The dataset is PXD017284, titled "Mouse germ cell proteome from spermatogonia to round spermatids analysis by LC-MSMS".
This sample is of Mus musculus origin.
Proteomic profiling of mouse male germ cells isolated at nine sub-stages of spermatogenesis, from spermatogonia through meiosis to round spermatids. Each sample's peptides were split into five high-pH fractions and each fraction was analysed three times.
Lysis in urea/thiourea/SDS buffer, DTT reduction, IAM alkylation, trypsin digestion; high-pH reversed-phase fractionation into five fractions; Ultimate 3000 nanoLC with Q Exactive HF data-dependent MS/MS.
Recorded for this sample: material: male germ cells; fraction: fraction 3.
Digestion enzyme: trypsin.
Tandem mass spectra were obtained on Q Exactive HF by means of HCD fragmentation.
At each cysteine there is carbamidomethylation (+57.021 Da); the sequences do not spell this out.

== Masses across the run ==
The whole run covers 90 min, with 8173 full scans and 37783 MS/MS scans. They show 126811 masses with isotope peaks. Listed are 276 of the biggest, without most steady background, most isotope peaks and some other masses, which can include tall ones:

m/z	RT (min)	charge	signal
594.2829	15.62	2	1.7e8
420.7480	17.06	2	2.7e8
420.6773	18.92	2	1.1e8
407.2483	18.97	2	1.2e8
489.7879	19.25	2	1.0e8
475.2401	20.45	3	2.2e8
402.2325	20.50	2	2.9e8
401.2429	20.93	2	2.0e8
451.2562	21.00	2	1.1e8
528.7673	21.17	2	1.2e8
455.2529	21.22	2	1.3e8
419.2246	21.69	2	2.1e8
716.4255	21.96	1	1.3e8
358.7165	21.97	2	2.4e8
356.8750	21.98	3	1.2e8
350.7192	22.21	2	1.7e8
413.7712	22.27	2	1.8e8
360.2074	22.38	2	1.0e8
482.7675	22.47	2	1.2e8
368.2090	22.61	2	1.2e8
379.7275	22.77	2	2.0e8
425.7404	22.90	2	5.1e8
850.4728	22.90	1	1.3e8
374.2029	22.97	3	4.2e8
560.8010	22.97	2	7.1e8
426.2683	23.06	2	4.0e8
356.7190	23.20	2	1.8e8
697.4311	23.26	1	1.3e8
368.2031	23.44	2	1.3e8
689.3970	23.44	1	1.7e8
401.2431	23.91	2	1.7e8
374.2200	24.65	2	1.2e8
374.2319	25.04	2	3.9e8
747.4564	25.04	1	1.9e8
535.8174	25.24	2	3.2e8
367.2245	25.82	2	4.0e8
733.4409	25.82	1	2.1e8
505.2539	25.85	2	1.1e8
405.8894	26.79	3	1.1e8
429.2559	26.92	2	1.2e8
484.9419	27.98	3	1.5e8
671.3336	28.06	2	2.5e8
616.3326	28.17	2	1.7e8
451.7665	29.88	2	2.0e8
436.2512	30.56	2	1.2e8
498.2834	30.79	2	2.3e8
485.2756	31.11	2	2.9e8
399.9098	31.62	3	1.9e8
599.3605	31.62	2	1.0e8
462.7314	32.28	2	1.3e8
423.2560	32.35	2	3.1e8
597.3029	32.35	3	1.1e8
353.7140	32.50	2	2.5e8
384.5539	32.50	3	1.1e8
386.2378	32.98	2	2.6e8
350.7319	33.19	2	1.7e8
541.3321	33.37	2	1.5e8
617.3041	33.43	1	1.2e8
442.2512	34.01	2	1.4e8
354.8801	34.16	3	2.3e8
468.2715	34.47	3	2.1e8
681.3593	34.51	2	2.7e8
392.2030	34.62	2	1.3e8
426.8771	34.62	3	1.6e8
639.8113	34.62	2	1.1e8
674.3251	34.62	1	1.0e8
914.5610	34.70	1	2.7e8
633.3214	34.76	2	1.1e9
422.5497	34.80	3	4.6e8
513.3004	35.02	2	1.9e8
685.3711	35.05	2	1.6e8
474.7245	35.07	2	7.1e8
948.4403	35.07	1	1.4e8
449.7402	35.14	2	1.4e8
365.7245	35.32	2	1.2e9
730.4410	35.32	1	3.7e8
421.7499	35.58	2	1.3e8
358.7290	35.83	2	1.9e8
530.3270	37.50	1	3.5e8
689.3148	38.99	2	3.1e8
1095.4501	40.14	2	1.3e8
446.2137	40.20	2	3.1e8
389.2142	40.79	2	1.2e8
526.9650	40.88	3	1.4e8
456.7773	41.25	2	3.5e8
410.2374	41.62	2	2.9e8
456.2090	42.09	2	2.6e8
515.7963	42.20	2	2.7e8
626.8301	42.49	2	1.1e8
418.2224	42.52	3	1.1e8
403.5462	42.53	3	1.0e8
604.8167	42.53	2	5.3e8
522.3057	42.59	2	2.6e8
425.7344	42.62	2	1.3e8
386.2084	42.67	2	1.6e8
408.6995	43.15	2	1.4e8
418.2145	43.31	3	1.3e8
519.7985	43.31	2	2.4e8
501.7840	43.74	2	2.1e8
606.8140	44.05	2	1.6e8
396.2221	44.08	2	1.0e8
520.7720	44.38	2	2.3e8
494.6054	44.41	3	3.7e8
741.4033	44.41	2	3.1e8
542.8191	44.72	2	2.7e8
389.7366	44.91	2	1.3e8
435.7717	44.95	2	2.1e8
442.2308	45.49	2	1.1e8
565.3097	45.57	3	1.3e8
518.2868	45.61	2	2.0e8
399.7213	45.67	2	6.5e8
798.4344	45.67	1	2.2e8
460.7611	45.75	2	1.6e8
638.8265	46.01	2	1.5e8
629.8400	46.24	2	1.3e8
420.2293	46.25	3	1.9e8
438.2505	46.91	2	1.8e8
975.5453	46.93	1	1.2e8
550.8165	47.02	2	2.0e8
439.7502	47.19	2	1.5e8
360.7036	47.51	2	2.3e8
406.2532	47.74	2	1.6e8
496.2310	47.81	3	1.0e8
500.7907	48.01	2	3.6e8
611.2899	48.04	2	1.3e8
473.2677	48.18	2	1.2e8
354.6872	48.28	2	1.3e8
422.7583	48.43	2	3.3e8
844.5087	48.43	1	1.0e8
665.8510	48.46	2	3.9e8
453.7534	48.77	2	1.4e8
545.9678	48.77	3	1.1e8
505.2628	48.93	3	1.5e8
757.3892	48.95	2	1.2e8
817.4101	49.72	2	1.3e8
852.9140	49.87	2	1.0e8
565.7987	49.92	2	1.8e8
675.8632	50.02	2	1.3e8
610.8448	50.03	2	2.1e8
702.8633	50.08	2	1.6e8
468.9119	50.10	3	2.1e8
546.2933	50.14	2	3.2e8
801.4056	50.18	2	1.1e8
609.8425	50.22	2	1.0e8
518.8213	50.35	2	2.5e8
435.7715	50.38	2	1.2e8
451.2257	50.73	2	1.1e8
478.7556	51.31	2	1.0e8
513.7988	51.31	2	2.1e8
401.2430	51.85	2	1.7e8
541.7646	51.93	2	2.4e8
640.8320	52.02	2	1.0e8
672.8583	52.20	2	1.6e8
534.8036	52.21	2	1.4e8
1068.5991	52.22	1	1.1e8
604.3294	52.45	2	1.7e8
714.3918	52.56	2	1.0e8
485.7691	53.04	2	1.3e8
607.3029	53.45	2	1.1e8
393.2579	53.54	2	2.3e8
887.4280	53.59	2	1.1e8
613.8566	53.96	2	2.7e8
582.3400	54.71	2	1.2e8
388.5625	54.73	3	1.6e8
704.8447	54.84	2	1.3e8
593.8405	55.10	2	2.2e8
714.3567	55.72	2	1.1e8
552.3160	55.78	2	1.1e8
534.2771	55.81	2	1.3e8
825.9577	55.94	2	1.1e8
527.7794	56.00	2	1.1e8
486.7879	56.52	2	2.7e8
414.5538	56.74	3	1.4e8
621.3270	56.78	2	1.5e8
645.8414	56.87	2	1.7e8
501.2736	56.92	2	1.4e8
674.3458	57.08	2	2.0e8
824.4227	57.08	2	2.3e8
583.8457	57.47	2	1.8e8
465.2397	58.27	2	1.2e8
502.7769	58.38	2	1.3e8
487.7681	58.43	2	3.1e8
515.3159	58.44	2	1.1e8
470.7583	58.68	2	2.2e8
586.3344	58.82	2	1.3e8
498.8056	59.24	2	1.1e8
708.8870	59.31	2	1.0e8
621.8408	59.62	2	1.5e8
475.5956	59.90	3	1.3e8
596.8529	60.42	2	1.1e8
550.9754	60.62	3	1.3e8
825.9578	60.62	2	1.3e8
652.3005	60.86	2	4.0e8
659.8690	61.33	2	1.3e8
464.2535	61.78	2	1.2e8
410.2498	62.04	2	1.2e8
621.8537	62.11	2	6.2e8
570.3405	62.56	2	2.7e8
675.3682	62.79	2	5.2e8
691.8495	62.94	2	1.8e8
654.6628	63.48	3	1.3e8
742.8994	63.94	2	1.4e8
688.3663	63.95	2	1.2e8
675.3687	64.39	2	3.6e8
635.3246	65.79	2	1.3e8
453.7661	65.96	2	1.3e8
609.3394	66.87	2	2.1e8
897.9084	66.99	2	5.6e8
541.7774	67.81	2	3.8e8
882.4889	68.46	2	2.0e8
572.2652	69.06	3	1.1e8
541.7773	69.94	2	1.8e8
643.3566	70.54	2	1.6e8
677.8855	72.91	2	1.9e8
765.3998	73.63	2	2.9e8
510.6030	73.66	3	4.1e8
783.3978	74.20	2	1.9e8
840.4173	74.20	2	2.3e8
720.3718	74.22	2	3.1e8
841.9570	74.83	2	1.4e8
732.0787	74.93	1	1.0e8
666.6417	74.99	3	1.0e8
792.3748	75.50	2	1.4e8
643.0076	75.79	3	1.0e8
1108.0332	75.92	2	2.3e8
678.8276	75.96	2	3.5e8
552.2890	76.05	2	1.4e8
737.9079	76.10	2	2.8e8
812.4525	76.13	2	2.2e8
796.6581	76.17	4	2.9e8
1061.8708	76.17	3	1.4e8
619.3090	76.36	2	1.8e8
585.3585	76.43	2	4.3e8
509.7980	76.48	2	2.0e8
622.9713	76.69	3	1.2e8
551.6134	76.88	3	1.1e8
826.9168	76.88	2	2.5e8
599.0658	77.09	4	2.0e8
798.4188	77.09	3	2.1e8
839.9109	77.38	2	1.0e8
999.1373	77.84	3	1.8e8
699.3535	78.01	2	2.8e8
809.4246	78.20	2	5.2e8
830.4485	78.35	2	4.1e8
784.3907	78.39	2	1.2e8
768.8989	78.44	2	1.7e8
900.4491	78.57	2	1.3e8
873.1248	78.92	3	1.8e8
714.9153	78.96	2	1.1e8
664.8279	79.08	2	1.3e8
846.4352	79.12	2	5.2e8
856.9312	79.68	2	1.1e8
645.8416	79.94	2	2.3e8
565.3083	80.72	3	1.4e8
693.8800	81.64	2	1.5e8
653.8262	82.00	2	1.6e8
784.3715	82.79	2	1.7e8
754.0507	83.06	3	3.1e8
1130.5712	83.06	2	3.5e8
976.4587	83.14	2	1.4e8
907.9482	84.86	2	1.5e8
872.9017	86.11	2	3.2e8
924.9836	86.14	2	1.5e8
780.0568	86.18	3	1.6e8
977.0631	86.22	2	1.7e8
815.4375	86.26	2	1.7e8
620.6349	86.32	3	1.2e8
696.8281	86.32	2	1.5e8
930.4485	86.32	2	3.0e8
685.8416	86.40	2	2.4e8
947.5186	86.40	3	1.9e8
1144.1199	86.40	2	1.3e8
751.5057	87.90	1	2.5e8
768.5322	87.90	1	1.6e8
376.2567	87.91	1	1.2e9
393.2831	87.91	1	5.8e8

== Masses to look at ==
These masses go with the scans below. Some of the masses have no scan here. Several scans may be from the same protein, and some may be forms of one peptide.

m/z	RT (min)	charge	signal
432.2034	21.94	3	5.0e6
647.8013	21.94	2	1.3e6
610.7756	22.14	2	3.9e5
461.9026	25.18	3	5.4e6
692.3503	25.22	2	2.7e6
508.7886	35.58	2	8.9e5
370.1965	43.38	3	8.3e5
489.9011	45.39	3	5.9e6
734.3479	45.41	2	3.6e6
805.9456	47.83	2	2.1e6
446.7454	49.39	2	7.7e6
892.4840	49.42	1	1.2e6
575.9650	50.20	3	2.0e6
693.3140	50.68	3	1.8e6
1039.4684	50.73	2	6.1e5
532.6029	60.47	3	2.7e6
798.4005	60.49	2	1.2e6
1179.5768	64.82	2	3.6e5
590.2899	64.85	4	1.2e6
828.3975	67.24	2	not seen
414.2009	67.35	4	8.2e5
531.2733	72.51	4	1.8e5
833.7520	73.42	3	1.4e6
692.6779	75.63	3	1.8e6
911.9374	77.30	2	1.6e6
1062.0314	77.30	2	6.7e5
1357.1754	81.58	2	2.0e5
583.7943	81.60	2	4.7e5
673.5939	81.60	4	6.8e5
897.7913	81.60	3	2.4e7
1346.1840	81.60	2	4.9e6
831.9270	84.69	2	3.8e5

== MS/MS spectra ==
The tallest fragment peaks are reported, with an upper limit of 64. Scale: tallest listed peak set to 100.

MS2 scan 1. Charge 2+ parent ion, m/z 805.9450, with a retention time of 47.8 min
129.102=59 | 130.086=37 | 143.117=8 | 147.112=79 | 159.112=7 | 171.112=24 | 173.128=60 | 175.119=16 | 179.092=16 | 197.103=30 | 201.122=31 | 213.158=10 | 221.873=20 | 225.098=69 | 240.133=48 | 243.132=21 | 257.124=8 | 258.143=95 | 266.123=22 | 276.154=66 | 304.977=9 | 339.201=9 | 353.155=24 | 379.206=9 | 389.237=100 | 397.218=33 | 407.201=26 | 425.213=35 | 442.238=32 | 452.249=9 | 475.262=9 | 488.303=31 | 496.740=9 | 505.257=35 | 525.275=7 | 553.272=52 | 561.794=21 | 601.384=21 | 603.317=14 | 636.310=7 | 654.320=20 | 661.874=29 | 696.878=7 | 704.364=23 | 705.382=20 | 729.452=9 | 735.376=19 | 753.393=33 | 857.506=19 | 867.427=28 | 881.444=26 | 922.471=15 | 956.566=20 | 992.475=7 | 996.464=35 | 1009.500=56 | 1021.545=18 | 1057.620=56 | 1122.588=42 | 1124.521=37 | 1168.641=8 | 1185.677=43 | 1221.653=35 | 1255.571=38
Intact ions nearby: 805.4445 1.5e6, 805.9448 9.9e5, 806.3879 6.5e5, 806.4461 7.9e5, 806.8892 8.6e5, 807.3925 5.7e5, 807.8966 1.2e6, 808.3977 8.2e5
Peak identities: 147.112 -> y1, 276.154 -> y2, 389.237 -> y3, 488.303 -> y4, 601.384 -> y5, 729.452 -> y6, 857.506 -> y7, 956.566 -> y8, 1057.620 -> y9, 1185.677 -> y10, 661.874 -> y11^2+, 705.382 -> y12^2+, 201.122 -> b2, 425.213 -> b4, 553.272 -> b5, 654.320 -> b6, 753.393 -> b7, 881.444 -> b8, 1009.500 -> b9, 505.257 -> b9^2+, 1122.588 -> b10, 561.794 -> b10^2+, 1221.653 -> b11, 129.102 -> y1-H2O, 130.086 -> y1-NH3, 258.143 -> y2-H2O, 1168.641 -> y10-NH3, 696.878 -> y12-NH3^2+, 407.201 -> b4-H2O, 636.310 -> b6-H2O, 735.376 -> b7-H2O, 992.475 -> b9-NH3, 496.740 -> b9-NH3^2+, 173.128 -> a2, 397.218 -> a4, 525.275 -> a5, 197.103 -> int SH-CO, 213.158 -> int LV, 225.098 -> int SH, 243.132 -> int LE, 257.124 -> int QQ, 266.123 -> int HQ, 353.155 -> int SHQ
Peptide candidates: {"SISHQTVQQLVLEK selected as M+1": "confident"}
Protein: Isoform 3 of Transforming acidic coiled-coil-containing protein 2 (Tacc2, Q9JJG0-3) (or a close relative)

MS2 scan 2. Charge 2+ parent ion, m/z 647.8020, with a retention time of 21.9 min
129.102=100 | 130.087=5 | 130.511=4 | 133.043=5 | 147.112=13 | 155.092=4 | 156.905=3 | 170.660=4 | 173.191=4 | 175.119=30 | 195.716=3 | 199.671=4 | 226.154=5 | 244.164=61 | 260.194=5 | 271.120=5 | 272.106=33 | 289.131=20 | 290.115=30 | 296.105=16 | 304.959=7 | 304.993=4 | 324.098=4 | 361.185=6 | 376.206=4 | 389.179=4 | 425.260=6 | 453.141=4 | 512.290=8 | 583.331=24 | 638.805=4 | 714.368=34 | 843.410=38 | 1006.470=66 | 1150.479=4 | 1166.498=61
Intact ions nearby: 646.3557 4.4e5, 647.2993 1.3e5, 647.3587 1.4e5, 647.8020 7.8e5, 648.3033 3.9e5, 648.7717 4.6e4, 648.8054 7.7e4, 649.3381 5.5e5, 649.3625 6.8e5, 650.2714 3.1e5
Peak identities: 175.119 -> y1, 425.260 -> y3, 512.290 -> y4, 583.331 -> y5, 714.368 -> y6, 843.410 -> y7, 1006.470 -> y8, 1166.498 -> y9, 289.131 -> b2, 271.120 -> b2-H2O, 272.106 -> b2-NH3, 638.805 -> p-H2O^2+, 290.115 -> int MAS, 296.105 -> int CY-CO, 324.098 -> int CY, 453.141 -> int CYE, 133.043 -> immonium C(cam)
Peptide candidates: {"KCYEMASHLR": "confident"}
Protein: Profilin-1 (Pfn1, P62962)

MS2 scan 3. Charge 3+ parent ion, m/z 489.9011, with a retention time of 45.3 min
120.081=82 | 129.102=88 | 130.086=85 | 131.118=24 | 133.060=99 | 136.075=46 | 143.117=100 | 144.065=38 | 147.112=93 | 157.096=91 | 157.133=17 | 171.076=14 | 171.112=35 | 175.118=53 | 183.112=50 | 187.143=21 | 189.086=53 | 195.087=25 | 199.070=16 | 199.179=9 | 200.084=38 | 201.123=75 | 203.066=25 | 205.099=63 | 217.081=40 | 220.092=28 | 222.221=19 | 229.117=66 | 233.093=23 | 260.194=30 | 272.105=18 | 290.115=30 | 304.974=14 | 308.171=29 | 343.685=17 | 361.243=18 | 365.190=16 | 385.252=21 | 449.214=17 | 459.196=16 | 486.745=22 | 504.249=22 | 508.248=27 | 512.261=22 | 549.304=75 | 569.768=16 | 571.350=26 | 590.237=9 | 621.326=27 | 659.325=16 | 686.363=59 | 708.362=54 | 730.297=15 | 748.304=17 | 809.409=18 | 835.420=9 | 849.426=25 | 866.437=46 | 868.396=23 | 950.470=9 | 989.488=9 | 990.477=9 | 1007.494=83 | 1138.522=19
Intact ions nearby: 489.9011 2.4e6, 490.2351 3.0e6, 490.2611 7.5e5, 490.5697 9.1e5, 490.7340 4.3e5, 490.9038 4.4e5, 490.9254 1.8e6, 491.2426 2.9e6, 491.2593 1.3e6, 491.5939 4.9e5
Peak identities: 147.112 -> y1, 260.194 -> y2, 361.243 -> y3, 549.304 -> y5, 686.363 -> y6, 343.685 -> y6^2+, 849.426 -> y7, 950.470 -> y8, 1007.494 -> y9, 504.249 -> y9^2+, 1138.522 -> y10, 569.768 -> y10^2+, 229.117 -> b2, 129.102 -> y1-H2O, 130.086 -> y1-NH3, 989.488 -> y9-H2O, 201.123 -> a2, 272.105 -> int TMG-H2O, 290.115 -> int TMG, 459.196 -> int GTYH, 136.075 -> immonium Y
Peptide candidates: {"IDTMGTYHGMTLK": "confident"}
Protein: Parafibromin (Cdc73, Q8JZM7)

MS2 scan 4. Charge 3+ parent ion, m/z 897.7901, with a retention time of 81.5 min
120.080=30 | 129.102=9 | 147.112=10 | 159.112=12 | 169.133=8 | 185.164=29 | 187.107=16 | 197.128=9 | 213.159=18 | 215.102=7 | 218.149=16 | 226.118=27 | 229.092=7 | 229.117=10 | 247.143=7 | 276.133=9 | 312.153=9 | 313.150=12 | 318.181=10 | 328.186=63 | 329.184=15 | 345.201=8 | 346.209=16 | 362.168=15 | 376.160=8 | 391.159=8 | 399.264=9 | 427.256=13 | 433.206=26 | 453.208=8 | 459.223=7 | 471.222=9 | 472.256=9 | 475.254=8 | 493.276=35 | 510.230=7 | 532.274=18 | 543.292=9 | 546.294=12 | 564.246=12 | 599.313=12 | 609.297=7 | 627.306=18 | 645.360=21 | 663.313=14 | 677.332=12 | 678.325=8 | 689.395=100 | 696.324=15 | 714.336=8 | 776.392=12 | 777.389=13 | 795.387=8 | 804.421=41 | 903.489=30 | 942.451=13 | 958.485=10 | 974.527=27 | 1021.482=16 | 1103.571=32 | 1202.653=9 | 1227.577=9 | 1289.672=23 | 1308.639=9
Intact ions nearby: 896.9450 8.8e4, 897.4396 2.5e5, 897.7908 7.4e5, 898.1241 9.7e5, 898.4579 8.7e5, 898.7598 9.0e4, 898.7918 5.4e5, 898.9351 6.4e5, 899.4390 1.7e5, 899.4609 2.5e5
Peak identities: 147.112 -> y1, 218.149 -> y2, 346.209 -> y3, 493.276 -> y4, 247.143 -> y4^2+, 689.395 -> y6, 345.201 -> y6^2+, 804.421 -> y7, 903.489 -> y8, 974.527 -> y9, 1103.571 -> y10, 1289.672 -> y12, 958.485 -> y19^2+, 213.159 -> b2, 328.186 -> b3, 427.256 -> b4, 645.360 -> b6, 776.392 -> b7, 129.102 -> y1-H2O, 329.184 -> y3-NH3, 185.164 -> a2, 159.112 -> int VS-CO, 169.133 -> int PV-CO, 187.107 -> int VS, 197.128 -> int PV, 215.102 -> int DV, 226.118 -> int PQ, 229.117 -> int ID, 276.133 -> int FQ, 312.153 -> int VDP, 313.150 -> int PQS, 318.181 -> int VFA, 362.168 -> int DVF, 433.206 -> int DVFA, 459.223 -> int DPVF, 471.222 -> int PQSGT, 472.256 -> int PVFQ, 475.254 -> int IDVF, 543.292 -> int PVFQA, 120.080 -> immonium F
Peptide candidates: {"VIDVFAMPQSGTGVSVEAVDPVFQAK": "confident"}
Protein: 26S proteasome non-ATPase regulatory subunit 14 (Psmd14, O35593)

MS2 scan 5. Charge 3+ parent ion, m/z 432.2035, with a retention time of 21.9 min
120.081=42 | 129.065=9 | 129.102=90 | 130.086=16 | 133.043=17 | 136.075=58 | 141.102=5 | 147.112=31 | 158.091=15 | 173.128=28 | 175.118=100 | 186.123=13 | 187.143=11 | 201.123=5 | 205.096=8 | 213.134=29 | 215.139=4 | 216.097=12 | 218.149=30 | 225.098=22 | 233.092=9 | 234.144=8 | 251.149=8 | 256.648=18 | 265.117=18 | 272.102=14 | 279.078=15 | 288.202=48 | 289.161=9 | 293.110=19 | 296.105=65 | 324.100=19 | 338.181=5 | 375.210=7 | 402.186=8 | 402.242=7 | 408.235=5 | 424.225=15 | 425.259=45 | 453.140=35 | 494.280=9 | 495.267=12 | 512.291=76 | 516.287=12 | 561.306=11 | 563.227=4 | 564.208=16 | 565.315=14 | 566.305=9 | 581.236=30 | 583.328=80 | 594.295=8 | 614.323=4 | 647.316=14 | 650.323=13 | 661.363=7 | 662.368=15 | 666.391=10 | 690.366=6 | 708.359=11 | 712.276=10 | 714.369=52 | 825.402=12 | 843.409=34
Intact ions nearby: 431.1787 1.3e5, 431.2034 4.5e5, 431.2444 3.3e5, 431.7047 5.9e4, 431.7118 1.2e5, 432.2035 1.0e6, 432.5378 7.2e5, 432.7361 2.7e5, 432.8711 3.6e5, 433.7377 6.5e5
The same neutral mass as scan 2, at another charge and at about the same time. Recurring here: scan 2's y1, y3, y4, y5, y6 and y7.
Peak identities: 175.118 -> y1, 288.202 -> y2, 425.259 -> y3, 213.134 -> y3^2+, 512.291 -> y4, 256.648 -> y4^2+, 583.328 -> y5, 714.369 -> y6, 843.409 -> y7, 581.236 -> b4, 712.276 -> b5, 158.091 -> y1-NH3, 408.235 -> y3-NH3, 494.280 -> y4-H2O, 495.267 -> y4-NH3, 565.315 -> y5-H2O, 566.305 -> y5-NH3, 825.402 -> y7-H2O, 272.102 -> b2-NH3, 563.227 -> b4-H2O, 564.208 -> b4-NH3, 225.098 -> int SH, 251.149 -> int HL, 265.117 -> int YE-CO, 293.110 -> int YE, 296.105 -> int CY-CO, 324.100 -> int CY, 338.181 -> int SHL, 453.140 -> int CYE, 133.043 -> immonium C(cam), 136.075 -> immonium Y
Peptide candidates: {"KCYEMASHLR": "confident"}
Protein: Profilin-1 (Pfn1, P62962)

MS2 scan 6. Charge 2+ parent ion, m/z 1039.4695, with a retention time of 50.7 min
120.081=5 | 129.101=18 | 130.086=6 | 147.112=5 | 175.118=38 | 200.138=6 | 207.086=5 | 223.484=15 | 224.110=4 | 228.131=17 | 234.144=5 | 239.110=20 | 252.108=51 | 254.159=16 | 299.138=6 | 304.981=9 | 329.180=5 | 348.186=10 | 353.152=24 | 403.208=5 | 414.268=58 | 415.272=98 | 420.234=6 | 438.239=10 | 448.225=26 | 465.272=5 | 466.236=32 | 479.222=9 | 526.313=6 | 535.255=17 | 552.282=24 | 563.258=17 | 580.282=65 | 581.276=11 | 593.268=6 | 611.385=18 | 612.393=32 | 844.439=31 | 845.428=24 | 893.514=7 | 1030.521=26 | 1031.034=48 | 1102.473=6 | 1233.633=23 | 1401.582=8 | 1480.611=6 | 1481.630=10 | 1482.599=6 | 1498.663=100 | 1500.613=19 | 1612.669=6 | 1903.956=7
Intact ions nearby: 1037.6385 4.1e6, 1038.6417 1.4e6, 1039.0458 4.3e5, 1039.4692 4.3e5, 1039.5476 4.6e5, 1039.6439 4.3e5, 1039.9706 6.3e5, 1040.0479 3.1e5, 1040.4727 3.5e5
Peak identities: 147.112 -> y1, 234.144 -> y2, 348.186 -> y3, 479.222 -> y4, 593.268 -> y5, 1401.582 -> y12, 1498.663 -> y13, 228.131 -> b2, 329.180 -> b3, 466.236 -> b4, 580.282 -> b5, 129.101 -> y1-H2O, 130.086 -> y1-NH3, 1481.630 -> y13-NH3, 448.225 -> b4-H2O, 563.258 -> b5-NH3, 200.138 -> a2, 552.282 -> a5, 353.152 -> int THN, 120.081 -> immonium F
Peptide candidates: {"NLTHNPPSDFSFQNMNSK": "confident"}
Protein: Serine/threonine-protein kinase 38-like (Stk38l, Q7TSE6)

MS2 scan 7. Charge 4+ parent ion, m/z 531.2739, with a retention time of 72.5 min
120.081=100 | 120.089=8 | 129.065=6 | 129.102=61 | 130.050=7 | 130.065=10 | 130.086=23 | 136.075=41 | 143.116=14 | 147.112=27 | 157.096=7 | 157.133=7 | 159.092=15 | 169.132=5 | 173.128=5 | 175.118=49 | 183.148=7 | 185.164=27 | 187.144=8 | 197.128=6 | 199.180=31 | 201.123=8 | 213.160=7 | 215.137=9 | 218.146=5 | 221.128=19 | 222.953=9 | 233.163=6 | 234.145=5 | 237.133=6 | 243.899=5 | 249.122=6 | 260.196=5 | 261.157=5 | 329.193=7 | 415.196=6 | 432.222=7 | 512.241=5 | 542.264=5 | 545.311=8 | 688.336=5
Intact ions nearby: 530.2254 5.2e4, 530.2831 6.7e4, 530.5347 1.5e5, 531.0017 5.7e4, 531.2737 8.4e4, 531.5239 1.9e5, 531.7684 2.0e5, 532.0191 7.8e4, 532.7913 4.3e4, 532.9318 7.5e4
Peak identities: none made
Peptide candidates: unidentified

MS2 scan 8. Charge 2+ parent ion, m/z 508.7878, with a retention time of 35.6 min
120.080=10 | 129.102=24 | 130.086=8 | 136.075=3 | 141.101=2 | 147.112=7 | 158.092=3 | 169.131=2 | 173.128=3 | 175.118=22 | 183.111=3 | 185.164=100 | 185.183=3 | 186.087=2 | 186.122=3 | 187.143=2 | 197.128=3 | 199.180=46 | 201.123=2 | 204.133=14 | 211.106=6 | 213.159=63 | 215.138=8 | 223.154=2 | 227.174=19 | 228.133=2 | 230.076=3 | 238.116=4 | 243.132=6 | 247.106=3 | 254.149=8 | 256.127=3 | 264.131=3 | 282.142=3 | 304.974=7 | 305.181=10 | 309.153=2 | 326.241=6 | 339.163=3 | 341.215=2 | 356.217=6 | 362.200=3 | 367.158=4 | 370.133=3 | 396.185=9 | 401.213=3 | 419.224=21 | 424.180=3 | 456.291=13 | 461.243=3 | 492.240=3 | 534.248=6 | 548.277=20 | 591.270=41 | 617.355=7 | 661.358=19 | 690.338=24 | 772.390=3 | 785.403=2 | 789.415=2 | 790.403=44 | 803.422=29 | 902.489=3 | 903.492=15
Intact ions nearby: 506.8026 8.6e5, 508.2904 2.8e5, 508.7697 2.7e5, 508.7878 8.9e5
Peak identities: 175.118 -> y1, 461.243 -> y4, 548.277 -> y5, 661.358 -> y6, 790.403 -> y7, 903.492 -> y8, 227.174 -> b2, 356.217 -> b3, 158.092 -> y1-NH3, 772.390 -> y7-H2O, 199.180 -> a2
Peptide candidates: {"ILELSSQAR": "confident"}
Protein: Alpha-catulin (Ctnnal1, O88327)

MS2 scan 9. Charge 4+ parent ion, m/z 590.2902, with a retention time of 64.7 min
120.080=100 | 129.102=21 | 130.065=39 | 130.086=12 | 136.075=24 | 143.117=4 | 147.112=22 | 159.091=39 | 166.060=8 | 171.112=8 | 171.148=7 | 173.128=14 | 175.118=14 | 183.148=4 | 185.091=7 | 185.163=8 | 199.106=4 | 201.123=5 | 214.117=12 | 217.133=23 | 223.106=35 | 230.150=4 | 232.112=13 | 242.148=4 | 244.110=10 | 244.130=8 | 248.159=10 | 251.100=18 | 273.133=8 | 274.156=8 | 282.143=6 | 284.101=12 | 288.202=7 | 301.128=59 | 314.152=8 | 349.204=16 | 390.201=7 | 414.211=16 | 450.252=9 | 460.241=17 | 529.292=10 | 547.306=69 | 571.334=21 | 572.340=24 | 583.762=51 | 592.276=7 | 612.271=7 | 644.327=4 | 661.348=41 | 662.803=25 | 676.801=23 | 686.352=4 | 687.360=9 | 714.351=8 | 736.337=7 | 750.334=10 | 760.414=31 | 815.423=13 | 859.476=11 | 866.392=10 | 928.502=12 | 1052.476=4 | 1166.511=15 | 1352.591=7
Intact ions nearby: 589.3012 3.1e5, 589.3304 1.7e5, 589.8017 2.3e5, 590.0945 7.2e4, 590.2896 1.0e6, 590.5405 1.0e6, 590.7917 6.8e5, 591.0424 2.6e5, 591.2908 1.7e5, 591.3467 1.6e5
Peak identities: 147.112 -> y1, 248.159 -> y2, 349.204 -> y3, 450.252 -> y4, 547.306 -> y5, 274.156 -> y5^2+, 661.348 -> y6, 760.414 -> y7, 859.476 -> y8, 301.128 -> b2, 414.211 -> b3, 714.351 -> b6, 1166.511 -> b10, 583.762 -> b10^2+, 1352.591 -> b11, 676.801 -> b11^2+, 750.334 -> b12^2+, 129.102 -> y1-H2O, 130.086 -> y1-NH3, 230.150 -> y2-H2O, 529.292 -> y5-H2O, 273.133 -> a2, 686.352 -> a6, 171.112 -> int PT-CO, 199.106 -> int PT, 214.117 -> int VN, 120.080 -> immonium F, 136.075 -> immonium Y, 159.091 -> immonium W
Peptide candidates: {"YHINSVHAEDWFVVNPTTTK": "confident"}
Protein: Zinc finger protein 512 (Znf512, Q69Z99)

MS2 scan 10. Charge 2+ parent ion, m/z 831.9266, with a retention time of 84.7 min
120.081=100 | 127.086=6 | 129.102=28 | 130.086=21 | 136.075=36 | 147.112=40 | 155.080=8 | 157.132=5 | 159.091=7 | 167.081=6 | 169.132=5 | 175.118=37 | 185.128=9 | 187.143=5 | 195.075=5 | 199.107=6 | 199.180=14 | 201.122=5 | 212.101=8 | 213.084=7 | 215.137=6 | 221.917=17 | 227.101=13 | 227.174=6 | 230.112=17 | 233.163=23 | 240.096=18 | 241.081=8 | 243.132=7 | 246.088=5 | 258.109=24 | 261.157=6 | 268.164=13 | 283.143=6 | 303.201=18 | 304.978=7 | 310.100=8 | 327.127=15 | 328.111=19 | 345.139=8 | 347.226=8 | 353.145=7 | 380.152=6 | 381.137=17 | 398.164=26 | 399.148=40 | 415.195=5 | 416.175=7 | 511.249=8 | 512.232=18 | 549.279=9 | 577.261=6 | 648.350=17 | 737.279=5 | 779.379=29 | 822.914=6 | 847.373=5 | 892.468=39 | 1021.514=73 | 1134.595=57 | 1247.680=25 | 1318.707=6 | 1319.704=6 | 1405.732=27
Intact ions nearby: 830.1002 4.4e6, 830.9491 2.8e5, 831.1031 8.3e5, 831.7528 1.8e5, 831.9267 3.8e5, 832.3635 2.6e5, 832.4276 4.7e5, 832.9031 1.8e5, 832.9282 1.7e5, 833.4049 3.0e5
Peak identities: 175.118 -> y1, 549.279 -> y4, 648.350 -> y5, 779.379 -> y6, 892.468 -> y7, 1021.514 -> y8, 1134.595 -> y9, 1247.680 -> y10, 1318.707 -> y11, 258.109 -> b2, 345.139 -> b3, 416.175 -> b4, 240.096 -> b2-H2O, 241.081 -> b2-NH3, 327.127 -> b3-H2O, 328.111 -> b3-NH3, 398.164 -> b4-H2O, 399.148 -> b4-NH3, 511.249 -> b5-H2O, 512.232 -> b5-NH3, 230.112 -> a2, 822.914 -> p-H2O^2+, 157.132 -> int AL-CO, 185.128 -> int AL, 187.143 -> int TI-CO, 199.180 -> int LI-CO, 215.137 -> int TI, 227.174 -> int LI, 243.132 -> int IE, 1319.704 -> y11 isotope
Peptide candidates: {"QESALIELMVCTIR": "confident"}
Protein: Cohesin subunit SA-1 (Stag1, Q9D3E6)

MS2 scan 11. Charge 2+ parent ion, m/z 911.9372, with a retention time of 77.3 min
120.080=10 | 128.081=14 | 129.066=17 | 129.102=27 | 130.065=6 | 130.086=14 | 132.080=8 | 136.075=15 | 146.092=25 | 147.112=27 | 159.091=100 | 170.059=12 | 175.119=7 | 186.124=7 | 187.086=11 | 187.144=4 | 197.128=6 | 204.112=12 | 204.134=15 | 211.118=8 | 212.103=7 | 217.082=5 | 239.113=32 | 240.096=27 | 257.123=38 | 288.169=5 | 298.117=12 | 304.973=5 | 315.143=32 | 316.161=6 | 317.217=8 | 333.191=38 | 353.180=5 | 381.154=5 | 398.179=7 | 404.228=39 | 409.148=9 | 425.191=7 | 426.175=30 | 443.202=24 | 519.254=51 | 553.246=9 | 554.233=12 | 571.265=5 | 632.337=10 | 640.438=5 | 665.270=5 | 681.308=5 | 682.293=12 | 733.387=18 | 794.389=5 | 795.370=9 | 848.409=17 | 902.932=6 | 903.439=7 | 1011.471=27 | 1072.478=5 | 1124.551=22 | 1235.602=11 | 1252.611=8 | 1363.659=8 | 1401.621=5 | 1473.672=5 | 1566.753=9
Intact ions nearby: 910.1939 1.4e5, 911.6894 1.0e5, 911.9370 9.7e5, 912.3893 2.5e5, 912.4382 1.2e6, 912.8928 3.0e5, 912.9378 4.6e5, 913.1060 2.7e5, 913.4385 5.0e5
Peak identities: 147.112 -> y1, 333.191 -> y2, 404.228 -> y3, 519.254 -> y4, 632.337 -> y5, 733.387 -> y6, 848.409 -> y7, 1011.471 -> y8, 1124.551 -> y9, 1252.611 -> y10, 1566.753 -> y12, 257.123 -> b2, 443.202 -> b3, 571.265 -> b4, 129.102 -> y1-H2O, 130.086 -> y1-NH3, 316.161 -> y2-NH3, 1363.659 -> y11-NH3, 239.113 -> b2-H2O, 240.096 -> b2-NH3, 425.191 -> b3-H2O, 426.175 -> b3-NH3, 553.246 -> b4-H2O, 554.233 -> b4-NH3, 681.308 -> b5-H2O, 682.293 -> b5-NH3, 794.389 -> b6-H2O, 795.370 -> b6-NH3, 1072.478 -> b8-H2O, 902.932 -> p-H2O^2+, 217.082 -> int DT, 315.143 -> int QW, 136.075 -> immonium Y, 159.091 -> immonium W, 903.439 -> p-H2O^2+ isotope
Peptide candidates: {"QQWQQLYDTLN[Deamidated]AWK": "confident"}
Protein: Eukaryotic translation initiation factor 3 subunit M (Eif3m, Q99JX4)

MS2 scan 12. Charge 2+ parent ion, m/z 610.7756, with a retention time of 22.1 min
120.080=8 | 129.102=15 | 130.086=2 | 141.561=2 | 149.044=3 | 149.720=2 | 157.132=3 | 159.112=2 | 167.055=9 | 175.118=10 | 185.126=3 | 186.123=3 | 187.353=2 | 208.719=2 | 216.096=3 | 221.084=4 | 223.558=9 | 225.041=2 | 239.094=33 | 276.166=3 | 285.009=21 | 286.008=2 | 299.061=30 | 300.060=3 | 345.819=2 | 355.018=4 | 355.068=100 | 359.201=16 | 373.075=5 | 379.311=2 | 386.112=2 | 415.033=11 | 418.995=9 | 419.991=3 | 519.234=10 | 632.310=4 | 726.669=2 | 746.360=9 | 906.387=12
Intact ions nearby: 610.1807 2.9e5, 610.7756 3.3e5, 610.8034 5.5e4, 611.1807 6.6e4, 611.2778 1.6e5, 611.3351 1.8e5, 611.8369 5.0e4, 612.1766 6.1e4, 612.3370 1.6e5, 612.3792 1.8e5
Peak identities: 175.118 -> y1, 359.201 -> y3, 519.234 -> y4, 632.310 -> y5, 746.360 -> y6, 906.387 -> y7, 159.112 -> a2
Peptide candidates: {"VSQCNLCPSR": "confident"}
Protein: SPATS2-like protein (Spats2l, Q91WJ7)

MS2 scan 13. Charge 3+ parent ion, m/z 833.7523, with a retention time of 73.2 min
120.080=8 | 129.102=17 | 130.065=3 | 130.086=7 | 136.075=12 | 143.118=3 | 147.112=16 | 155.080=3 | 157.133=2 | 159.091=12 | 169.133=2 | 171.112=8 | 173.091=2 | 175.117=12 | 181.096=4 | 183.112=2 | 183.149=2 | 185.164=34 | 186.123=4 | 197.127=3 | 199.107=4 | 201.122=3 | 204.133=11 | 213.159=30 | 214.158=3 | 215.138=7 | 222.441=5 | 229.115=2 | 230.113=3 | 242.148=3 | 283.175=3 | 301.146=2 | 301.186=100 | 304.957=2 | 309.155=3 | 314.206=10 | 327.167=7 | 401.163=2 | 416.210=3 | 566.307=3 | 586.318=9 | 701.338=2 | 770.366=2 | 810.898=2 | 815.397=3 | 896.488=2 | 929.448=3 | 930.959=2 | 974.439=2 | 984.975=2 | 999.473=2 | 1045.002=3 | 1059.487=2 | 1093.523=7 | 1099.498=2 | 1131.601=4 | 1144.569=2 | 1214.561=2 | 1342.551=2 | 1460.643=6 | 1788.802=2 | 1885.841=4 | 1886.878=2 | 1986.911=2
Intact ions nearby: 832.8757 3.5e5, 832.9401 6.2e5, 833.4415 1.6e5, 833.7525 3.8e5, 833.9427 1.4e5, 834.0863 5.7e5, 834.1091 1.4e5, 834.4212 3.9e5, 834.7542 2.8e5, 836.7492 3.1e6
Peak identities: 147.112 -> y1, 204.133 -> y2, 301.186 -> y3, 416.210 -> y4, 586.318 -> y6, 701.338 -> y7, 974.439 -> y9, 815.397 -> y15^2+, 1045.002 -> y19^2+, 1093.523 -> y20^2+, 213.159 -> b2, 314.206 -> b3, 129.102 -> y1-H2O, 130.086 -> y1-NH3, 186.123 -> y2-H2O, 283.175 -> y3-H2O, 185.164 -> a2, 143.118 -> int GL-CO, 155.080 -> int PG, 171.112 -> int GL, 181.096 -> int TP-H2O, 183.112 -> int SI-H2O, 197.127 -> int LT-H2O, 199.107 -> int TP, 201.122 -> int SI, 215.138 -> int LT, 229.115 -> int LD, 230.113 -> int TQ, 309.155 -> int PTQ-H2O, 327.167 -> int PTQ, 401.163 -> int DGLD, 159.091 -> immonium W
Peptide candidates: {"VLTPTQVMN[Deamidated]RPSSISWDGLDPGK": "fairly confident"}
Protein: Phosphatidylethanolamine-binding protein 1 (Pebp1, P70296)

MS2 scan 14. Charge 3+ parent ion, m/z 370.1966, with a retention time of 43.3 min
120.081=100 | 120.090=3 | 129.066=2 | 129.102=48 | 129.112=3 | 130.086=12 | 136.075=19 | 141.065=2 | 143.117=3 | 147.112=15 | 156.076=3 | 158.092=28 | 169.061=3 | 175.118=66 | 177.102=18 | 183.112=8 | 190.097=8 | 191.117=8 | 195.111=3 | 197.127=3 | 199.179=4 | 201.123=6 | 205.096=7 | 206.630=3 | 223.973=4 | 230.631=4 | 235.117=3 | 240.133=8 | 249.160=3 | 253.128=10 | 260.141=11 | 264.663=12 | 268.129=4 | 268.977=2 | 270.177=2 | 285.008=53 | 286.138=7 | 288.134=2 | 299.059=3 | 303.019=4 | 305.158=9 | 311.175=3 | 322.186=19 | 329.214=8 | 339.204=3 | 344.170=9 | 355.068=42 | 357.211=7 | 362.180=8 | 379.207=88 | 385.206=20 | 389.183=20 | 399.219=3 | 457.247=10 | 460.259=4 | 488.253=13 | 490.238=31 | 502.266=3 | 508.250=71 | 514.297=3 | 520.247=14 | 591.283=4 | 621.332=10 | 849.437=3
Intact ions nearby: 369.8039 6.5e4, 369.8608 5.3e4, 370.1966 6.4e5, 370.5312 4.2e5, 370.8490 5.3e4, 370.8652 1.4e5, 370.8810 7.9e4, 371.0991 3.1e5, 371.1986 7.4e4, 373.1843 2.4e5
Peak identities: 175.118 -> y1, 322.186 -> y2, 379.207 -> y3, 508.250 -> y4, 621.332 -> y5, 849.437 -> y7, 260.141 -> b2, 389.183 -> b3, 488.253 -> b4, 158.092 -> y1-NH3, 305.158 -> y2-NH3, 362.180 -> y3-NH3, 490.238 -> y4-H2O, 460.259 -> a4, 177.102 -> int GF-CO, 205.096 -> int GF, 339.204 -> int KEV-H2O, 357.211 -> int KEV, 399.219 -> int VLEG, 120.081 -> immonium F, 129.112 -> immonium R
Peptide candidates: {"MKEVLEGFR": "confident"}
Protein: Isoform 3 of Transforming acidic coiled-coil-containing protein 2 (Tacc2, Q9JJG0-3) (or a close relative)

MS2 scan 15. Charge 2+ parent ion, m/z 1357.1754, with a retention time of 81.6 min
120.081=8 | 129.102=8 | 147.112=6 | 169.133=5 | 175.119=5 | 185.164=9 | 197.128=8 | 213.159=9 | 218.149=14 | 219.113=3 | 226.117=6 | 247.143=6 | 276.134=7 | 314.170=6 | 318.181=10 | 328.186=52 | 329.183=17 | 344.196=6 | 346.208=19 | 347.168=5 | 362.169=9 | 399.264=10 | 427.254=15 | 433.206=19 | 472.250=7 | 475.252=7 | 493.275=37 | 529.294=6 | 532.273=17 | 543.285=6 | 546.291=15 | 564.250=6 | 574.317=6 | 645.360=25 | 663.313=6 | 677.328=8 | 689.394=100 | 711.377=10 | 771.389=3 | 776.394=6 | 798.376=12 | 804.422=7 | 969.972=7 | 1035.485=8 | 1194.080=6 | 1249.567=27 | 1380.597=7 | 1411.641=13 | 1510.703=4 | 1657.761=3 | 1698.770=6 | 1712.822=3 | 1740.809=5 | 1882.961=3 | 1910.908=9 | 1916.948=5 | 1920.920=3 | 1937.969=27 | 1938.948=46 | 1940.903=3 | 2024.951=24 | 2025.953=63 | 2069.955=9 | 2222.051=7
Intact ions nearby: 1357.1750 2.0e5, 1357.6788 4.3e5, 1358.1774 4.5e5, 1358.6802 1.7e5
Compared with scan 4, the neutral mass is about 21.99 Da heavier. Recurring here: that scan's b6, b7, y1, y2, y3, y4, y6 and y7.
Peak identities: 147.112 -> y1, 218.149 -> y2, 346.208 -> y3, 493.275 -> y4, 689.394 -> y6, 804.422 -> y7, 1712.822 -> y17, 1937.969 -> y19, 213.159 -> b2, 328.186 -> b3, 427.254 -> b4, 574.317 -> b5, 645.360 -> b6, 776.394 -> b7, 2024.951 -> b20, 129.102 -> y1-H2O, 329.183 -> y3-NH3, 1920.920 -> y19-NH3, 185.164 -> a2, 169.133 -> int PV-CO, 197.128 -> int PV, 219.113 -> int FA, 226.117 -> int PQ, 247.143 -> int VF, 276.134 -> int FQ, 318.181 -> int VFA, 344.196 -> int PVF, 347.168 -> int FQA, 362.169 -> int DVF, 433.206 -> int DVFA, 472.250 -> int PVFQ, 475.252 -> int IDVF, 120.081 -> immonium F
Peptide candidates: {"VIDVFAMPQSGTGVSVEAVDPVFQAK with a sodium ion in place of a proton (+21.982 Da) (unlocalised)": "fairly confident"}
Protein: 26S proteasome non-ATPase regulatory subunit 14 (Psmd14, O35593)

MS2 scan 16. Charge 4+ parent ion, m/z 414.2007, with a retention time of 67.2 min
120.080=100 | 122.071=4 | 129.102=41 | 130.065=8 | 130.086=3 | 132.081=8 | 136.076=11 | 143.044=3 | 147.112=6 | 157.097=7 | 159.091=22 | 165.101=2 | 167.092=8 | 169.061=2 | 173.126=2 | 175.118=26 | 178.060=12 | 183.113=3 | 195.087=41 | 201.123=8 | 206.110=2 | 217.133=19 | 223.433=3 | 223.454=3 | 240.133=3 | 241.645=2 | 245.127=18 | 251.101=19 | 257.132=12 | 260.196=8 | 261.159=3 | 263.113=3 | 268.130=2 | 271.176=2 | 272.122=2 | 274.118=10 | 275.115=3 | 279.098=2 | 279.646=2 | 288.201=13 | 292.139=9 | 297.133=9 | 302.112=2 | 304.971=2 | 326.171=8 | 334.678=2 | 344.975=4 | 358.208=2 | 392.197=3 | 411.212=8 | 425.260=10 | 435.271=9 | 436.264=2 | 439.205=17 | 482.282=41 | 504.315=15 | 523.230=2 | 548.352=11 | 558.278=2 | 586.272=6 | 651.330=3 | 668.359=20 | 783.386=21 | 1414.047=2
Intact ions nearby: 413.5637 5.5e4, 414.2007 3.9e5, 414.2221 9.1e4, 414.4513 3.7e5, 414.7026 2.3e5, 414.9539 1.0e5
Peak identities: 175.118 -> y1, 288.201 -> y2, 425.260 -> y3, 482.282 -> y4, 241.645 -> y4^2+, 668.359 -> y5, 783.386 -> y6, 392.197 -> y6^2+, 195.087 -> b2, 292.139 -> b3, 439.205 -> b4, 586.272 -> b5, 271.176 -> y2-NH3, 651.330 -> y5-NH3, 326.171 -> y5-NH3^2+, 167.092 -> a2, 411.212 -> a4, 558.278 -> a5, 129.102 -> int GV-CO, 157.097 -> int GV, 217.133 -> int PF-CO, 245.127 -> int PF, 272.122 -> int GVD, 274.118 -> int DW-CO, 302.112 -> int DW, 120.080 -> immonium F, 159.091 -> immonium W
Peptide candidates: {"GHPFFEGVDWGHIR": "confident"}
Protein: Serine/threonine-protein kinase 38-like (Stk38l, Q7TSE6)

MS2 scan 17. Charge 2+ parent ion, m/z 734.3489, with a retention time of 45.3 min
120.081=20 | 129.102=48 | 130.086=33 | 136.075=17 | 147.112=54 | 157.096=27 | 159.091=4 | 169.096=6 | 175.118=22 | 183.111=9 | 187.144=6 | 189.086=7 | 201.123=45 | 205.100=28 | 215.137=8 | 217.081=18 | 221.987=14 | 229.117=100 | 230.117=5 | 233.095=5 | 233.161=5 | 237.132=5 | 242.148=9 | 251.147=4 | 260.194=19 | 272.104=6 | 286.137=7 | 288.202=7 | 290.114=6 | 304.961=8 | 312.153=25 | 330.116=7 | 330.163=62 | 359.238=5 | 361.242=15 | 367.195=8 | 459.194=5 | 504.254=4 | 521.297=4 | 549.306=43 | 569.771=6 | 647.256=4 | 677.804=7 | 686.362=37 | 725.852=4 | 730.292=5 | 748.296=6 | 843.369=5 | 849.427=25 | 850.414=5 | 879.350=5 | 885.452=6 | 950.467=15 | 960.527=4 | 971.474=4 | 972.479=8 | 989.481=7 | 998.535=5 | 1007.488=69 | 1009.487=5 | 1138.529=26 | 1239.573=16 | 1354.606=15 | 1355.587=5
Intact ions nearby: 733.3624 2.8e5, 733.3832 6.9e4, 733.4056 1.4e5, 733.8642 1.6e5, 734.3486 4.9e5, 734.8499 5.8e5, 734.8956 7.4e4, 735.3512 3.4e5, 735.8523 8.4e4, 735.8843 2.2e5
The same neutral mass as scan 3, at another charge and at about the same time. Shared peaks include scan 3's y5, y6, y7, y8, y9, y9^2+, y10 and y10^2+.
Peak identities: 147.112 -> y1, 260.194 -> y2, 361.242 -> y3, 549.306 -> y5, 686.362 -> y6, 849.427 -> y7, 950.467 -> y8, 1007.488 -> y9, 504.254 -> y9^2+, 1138.529 -> y10, 569.771 -> y10^2+, 1239.573 -> y11, 1354.606 -> y12, 677.804 -> y12^2+, 229.117 -> b2, 330.163 -> b3, 129.102 -> y1-H2O, 130.086 -> y1-NH3, 989.481 -> y9-H2O, 312.153 -> b3-H2O, 201.123 -> a2, 187.144 -> int TL-CO, 189.086 -> int DT-CO, 205.100 -> int TM-CO, 215.137 -> int TL, 217.081 -> int DT, 233.095 -> int TM, 272.104 -> int TMG-H2O, 290.114 -> int TMG, 459.194 -> int GTYH, 136.075 -> immonium Y, 230.117 -> b2 isotope
Peptide candidates: {"IDTMGTYHGMTLK": "confident"}
Protein: Parafibromin (Cdc73, Q8JZM7)

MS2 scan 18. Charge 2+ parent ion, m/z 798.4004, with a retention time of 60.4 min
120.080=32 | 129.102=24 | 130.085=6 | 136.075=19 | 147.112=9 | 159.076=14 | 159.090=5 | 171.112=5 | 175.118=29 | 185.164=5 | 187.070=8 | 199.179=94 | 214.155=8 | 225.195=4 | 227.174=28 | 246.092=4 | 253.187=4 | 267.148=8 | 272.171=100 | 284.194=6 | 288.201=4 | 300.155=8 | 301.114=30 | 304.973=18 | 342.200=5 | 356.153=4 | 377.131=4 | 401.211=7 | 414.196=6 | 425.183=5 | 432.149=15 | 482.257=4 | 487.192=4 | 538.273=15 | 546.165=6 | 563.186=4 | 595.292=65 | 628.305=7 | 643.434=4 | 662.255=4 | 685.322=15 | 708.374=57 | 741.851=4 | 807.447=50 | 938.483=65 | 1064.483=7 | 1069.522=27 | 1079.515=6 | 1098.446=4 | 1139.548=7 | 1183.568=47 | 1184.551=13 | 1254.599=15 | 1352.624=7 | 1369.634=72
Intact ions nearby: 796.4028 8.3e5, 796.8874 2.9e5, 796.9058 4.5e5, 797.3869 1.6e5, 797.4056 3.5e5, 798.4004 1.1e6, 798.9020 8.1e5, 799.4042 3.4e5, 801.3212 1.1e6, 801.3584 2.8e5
Peak identities: 175.118 -> y1, 272.171 -> y2, 401.211 -> y3, 538.273 -> y4, 595.292 -> y5, 708.374 -> y6, 807.447 -> y7, 938.483 -> y8, 1069.522 -> y9, 1183.568 -> y10, 1254.599 -> y11, 1369.634 -> y12, 685.322 -> y12^2+, 741.851 -> y13^2+, 227.174 -> b2, 342.200 -> b3, 199.179 -> a2, 159.076 -> int N[Deamidated]A-CO, 171.112 -> int LG, 187.070 -> int N[Deamidated]A, 246.092 -> int NM, 300.155 -> int IN[Deamidated]A, 301.114 -> int N[Deamidated]AN, 377.131 -> int NMM, 414.196 -> int IN[Deamidated]AN, 432.149 -> int N[Deamidated]ANM
Peptide candidates: {"LIN[Deamidated]ANMMVLGHEPR": "confident"}
Protein: 26S proteasome non-ATPase regulatory subunit 14 (Psmd14, O35593)

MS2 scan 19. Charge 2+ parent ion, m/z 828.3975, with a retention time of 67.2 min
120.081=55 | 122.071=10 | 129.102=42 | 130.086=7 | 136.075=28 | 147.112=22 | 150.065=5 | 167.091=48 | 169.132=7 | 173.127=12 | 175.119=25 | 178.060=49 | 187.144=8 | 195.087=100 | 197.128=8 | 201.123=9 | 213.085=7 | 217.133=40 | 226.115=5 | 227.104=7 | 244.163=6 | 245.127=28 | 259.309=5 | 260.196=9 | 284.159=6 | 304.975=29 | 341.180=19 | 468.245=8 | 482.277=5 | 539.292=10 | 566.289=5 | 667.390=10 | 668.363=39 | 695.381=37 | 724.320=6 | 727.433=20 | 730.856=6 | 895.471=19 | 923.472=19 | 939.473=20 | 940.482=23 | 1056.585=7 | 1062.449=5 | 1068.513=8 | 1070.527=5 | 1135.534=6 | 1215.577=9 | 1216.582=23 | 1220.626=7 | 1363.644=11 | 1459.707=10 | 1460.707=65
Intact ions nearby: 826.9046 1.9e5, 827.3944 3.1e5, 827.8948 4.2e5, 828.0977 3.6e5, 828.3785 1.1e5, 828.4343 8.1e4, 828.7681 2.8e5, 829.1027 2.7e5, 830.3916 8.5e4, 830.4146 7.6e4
Peak identities: 175.119 -> y1, 482.277 -> y4, 668.363 -> y5, 939.473 -> y8, 1068.513 -> y9, 1215.577 -> y10, 1459.707 -> y12, 195.087 -> b2, 167.091 -> a2, 120.081 -> immonium F, 940.482 -> y8 isotope, 1216.582 -> y10 isotope, 1460.707 -> y12 isotope
Peptide candidates: {"GHPFFEGVDWGHIR selected as M+2": "confident"}
Protein: Serine/threonine-protein kinase 38-like (Stk38l, Q7TSE6)

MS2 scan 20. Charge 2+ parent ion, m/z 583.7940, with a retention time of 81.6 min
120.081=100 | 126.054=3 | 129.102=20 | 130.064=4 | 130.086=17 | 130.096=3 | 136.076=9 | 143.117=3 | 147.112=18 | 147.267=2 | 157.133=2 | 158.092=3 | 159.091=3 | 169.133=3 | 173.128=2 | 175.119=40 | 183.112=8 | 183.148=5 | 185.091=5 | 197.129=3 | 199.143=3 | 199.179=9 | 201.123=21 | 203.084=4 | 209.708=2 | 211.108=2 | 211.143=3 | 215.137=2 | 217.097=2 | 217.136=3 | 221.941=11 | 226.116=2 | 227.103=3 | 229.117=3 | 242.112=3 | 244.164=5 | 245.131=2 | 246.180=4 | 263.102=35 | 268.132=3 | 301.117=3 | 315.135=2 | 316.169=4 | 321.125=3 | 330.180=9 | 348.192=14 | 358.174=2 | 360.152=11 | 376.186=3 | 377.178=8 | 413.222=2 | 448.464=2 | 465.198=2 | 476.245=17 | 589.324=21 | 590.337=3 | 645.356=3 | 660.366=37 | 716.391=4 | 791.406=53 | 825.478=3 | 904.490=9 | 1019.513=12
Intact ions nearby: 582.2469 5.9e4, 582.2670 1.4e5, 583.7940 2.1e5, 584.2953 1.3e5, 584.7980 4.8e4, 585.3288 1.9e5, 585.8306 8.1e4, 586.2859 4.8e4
Peak identities: 175.119 -> y1, 377.178 -> y3, 476.245 -> y4, 589.324 -> y5, 660.366 -> y6, 791.406 -> y7, 904.490 -> y8, 1019.513 -> y9, 263.102 -> b2, 376.186 -> b3, 158.092 -> y1-NH3, 360.152 -> y3-NH3, 358.174 -> b3-H2O, 348.192 -> a3, 201.123 -> int N[Deamidated]L-CO, 203.084 -> int MA, 217.136 -> int LM-CO, 229.117 -> int N[Deamidated]L, 245.131 -> int LM, 316.169 -> int LMA, 120.081 -> immonium F
Peptide candidates: {"FN[Deamidated]LMAIVSDR": "confident"}
Protein: Ubiquitin carboxyl-terminal hydrolase isozyme L5 (Uchl5, Q9WUP7)

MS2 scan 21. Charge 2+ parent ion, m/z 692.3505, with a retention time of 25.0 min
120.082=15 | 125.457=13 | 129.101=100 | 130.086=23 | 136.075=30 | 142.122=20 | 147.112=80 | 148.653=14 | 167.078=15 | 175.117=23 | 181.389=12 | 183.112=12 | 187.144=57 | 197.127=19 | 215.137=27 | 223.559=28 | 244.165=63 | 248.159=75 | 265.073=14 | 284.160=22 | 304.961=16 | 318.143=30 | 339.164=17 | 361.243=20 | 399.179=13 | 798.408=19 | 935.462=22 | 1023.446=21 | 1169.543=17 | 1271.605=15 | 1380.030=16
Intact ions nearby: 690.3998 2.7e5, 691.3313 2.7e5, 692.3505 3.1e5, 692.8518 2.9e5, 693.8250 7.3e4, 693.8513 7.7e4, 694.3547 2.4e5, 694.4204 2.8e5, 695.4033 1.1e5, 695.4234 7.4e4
Peak identities: 147.112 -> y1, 248.159 -> y2, 361.243 -> y3, 798.408 -> y7, 935.462 -> y8, 215.137 -> b2, 1023.446 -> b9, 129.101 -> y1-H2O, 130.086 -> y1-NH3, 197.127 -> b2-H2O, 284.160 -> b3-H2O, 187.144 -> a2, 120.082 -> immonium F
Peptide candidates: {"LTSFHNAHDLTK": "confident"}
Protein: Cohesin subunit SA-1 (Stag1, Q9D3E6)

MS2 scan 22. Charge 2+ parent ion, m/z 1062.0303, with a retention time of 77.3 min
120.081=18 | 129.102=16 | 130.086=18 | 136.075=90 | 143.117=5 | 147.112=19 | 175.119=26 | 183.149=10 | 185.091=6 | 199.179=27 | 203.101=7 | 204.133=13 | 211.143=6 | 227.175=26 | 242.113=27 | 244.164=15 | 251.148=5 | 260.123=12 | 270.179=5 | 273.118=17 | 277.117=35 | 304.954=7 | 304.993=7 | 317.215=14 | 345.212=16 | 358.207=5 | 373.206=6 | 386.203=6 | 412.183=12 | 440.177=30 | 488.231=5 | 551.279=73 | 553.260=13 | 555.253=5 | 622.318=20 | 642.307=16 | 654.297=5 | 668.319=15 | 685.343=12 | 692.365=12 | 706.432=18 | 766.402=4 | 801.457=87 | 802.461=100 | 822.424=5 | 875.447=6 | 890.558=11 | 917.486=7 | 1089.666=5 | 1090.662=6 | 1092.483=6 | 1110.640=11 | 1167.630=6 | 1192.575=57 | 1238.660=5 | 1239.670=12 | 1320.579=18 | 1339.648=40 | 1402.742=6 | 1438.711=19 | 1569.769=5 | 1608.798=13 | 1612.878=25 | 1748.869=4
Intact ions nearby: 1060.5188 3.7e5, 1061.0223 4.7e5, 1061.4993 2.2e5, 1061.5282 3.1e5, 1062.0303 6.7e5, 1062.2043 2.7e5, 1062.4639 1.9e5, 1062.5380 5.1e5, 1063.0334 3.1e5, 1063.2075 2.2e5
Peak identities: 147.112 -> y1, 551.279 -> y5, 622.318 -> y6, 822.424 -> y8, 1192.575 -> y12, 1339.648 -> y13, 1438.711 -> y14, 1608.798 -> y16, 273.118 -> b3, 386.203 -> b4, 685.343 -> b7, 129.102 -> y1-H2O, 130.086 -> y1-NH3, 668.319 -> b7-NH3, 766.402 -> b8-H2O, 358.207 -> a4, 242.113 -> int PGS, 270.179 -> int GLV, 120.081 -> immonium F, 136.075 -> immonium Y
Peptide candidates: {"ASNLEGLVFPGESSLAPGSYK": "confident"}
Protein: RING finger protein unkempt homolog (Unk, Q8BL48)

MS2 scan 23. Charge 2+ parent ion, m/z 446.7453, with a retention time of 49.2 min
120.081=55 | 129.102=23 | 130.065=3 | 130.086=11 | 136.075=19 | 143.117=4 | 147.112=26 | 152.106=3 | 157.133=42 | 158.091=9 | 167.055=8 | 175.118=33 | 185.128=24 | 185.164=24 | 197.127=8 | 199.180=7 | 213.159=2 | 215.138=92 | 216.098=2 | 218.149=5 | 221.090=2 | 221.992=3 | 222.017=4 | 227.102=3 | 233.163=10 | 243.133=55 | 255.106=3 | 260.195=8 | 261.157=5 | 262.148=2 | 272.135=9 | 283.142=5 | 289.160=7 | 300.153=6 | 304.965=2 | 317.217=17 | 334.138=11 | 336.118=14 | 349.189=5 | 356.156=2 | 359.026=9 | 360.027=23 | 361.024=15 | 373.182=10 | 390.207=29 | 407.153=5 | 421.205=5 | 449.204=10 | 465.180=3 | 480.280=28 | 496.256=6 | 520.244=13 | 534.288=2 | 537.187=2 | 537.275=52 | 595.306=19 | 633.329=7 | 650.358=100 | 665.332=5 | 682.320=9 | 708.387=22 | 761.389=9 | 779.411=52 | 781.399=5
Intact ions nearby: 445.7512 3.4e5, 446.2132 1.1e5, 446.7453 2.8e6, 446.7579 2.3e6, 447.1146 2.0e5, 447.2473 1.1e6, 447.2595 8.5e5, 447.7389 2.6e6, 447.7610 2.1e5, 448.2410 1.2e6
Peak identities: 175.118 -> y1, 289.160 -> y2, 390.207 -> y3, 537.275 -> y4, 650.358 -> y5, 243.133 -> b2, 158.091 -> y1-NH3, 272.135 -> y2-NH3, 373.182 -> y3-NH3, 520.244 -> y4-NH3, 633.329 -> y5-NH3, 761.389 -> y6-H2O, 215.138 -> a2, 216.098 -> int TN, 233.163 -> int LF-CO, 261.157 -> int LF, 120.081 -> immonium F
Peptide candidates: {"LELFTNR": "confident"}
Protein: Cohesin subunit SA-1 (Stag1, Q9D3E6)
Looks chimeric with: LALDYGIK/2 at m/z 446.76, with 147.112 -> y1, 185.128 -> b2, 260.195 -> y2, 317.217 -> y3, 480.280 -> y4, 595.306 -> y5, 708.387 -> y6

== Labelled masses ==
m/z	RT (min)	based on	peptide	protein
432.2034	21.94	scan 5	KCYEMASHLR	Pfn1
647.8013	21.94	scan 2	KCYEMASHLR	Pfn1
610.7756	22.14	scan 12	VSQCNLCPSR	Spats2l
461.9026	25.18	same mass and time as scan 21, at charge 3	LTSFHNAHDLTK	Stag1
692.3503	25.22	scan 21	LTSFHNAHDLTK	Stag1
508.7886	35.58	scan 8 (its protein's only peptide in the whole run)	ILELSSQAR	Ctnnal1 (rests on one peptide)
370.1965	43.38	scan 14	MKEVLEGFR	Tacc2 (or a close relative)
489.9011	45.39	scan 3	IDTMGTYHGMTLK	Cdc73
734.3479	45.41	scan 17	IDTMGTYHGMTLK	Cdc73
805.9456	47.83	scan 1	SISHQTVQQLVLEK selected as M+1	Tacc2 (or a close relative)
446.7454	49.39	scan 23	LELFTNR	Stag1
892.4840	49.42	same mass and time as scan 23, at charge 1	LELFTNR	Stag1
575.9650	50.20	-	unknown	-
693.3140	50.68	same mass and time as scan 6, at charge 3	NLTHNPPSDFSFQNMNSK	Stk38l
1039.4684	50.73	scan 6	NLTHNPPSDFSFQNMNSK	Stk38l
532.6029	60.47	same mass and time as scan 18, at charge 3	LIN[Deamidated]ANMMVLGHEPR	Psmd14
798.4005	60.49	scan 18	LIN[Deamidated]ANMMVLGHEPR	Psmd14
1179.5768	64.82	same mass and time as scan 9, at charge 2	YHINSVHAEDWFVVNPTTTK	Znf512
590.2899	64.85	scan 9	YHINSVHAEDWFVVNPTTTK	Znf512
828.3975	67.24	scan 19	GHPFFEGVDWGHIR selected as M+2	Stk38l
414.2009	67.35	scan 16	GHPFFEGVDWGHIR	Stk38l
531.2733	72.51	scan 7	unknown	-
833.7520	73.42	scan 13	VLTPTQVMN[Deamidated]RPSSISWDGLDPGK	Pebp1
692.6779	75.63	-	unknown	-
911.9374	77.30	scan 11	QQWQQLYDTLN[Deamidated]AWK	Eif3m
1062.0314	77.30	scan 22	ASNLEGLVFPGESSLAPGSYK	Unk
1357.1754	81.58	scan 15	VIDVFAMPQSGTGVSVEAVDPVFQAK + a sodium ion in place of a proton (+21.982 Da) (site open)	Psmd14
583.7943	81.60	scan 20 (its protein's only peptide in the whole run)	FN[Deamidated]LMAIVSDR	Uchl5 (rests on one peptide)
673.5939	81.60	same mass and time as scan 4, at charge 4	VIDVFAMPQSGTGVSVEAVDPVFQAK	Psmd14
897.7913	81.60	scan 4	VIDVFAMPQSGTGVSVEAVDPVFQAK	Psmd14
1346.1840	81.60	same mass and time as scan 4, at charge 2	VIDVFAMPQSGTGVSVEAVDPVFQAK	Psmd14
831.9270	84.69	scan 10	QESALIELMVCTIR	Stag1

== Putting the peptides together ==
- Scans 1 and 14: 2 peptides of Isoform 3 of Transforming acidic coiled-coil-containing protein 2 (Tacc2, Q9JJG0-3). These scans cover residues 804-817 and 841-849 of its 947 residues. Each could also come from a close relative.
- Scans 4, 15 and 18: 2 peptides of 26S proteasome non-ATPase regulatory subunit 14 (Psmd14, O35593). These scans cover residues 69-94 and 162-175 of its 310 residues.
- Scans 6, 16 and 19: 2 peptides of Serine/threonine-protein kinase 38-like (Stk38l, Q7TSE6). These scans cover residues 249-266 and 379-392 of its 464 residues.
- Scans 10, 21 and 23: 3 peptides of Cohesin subunit SA-1 (Stag1, Q9D3E6). These scans cover residues 367-373, 521-534 and 698-709 of its 1258 residues.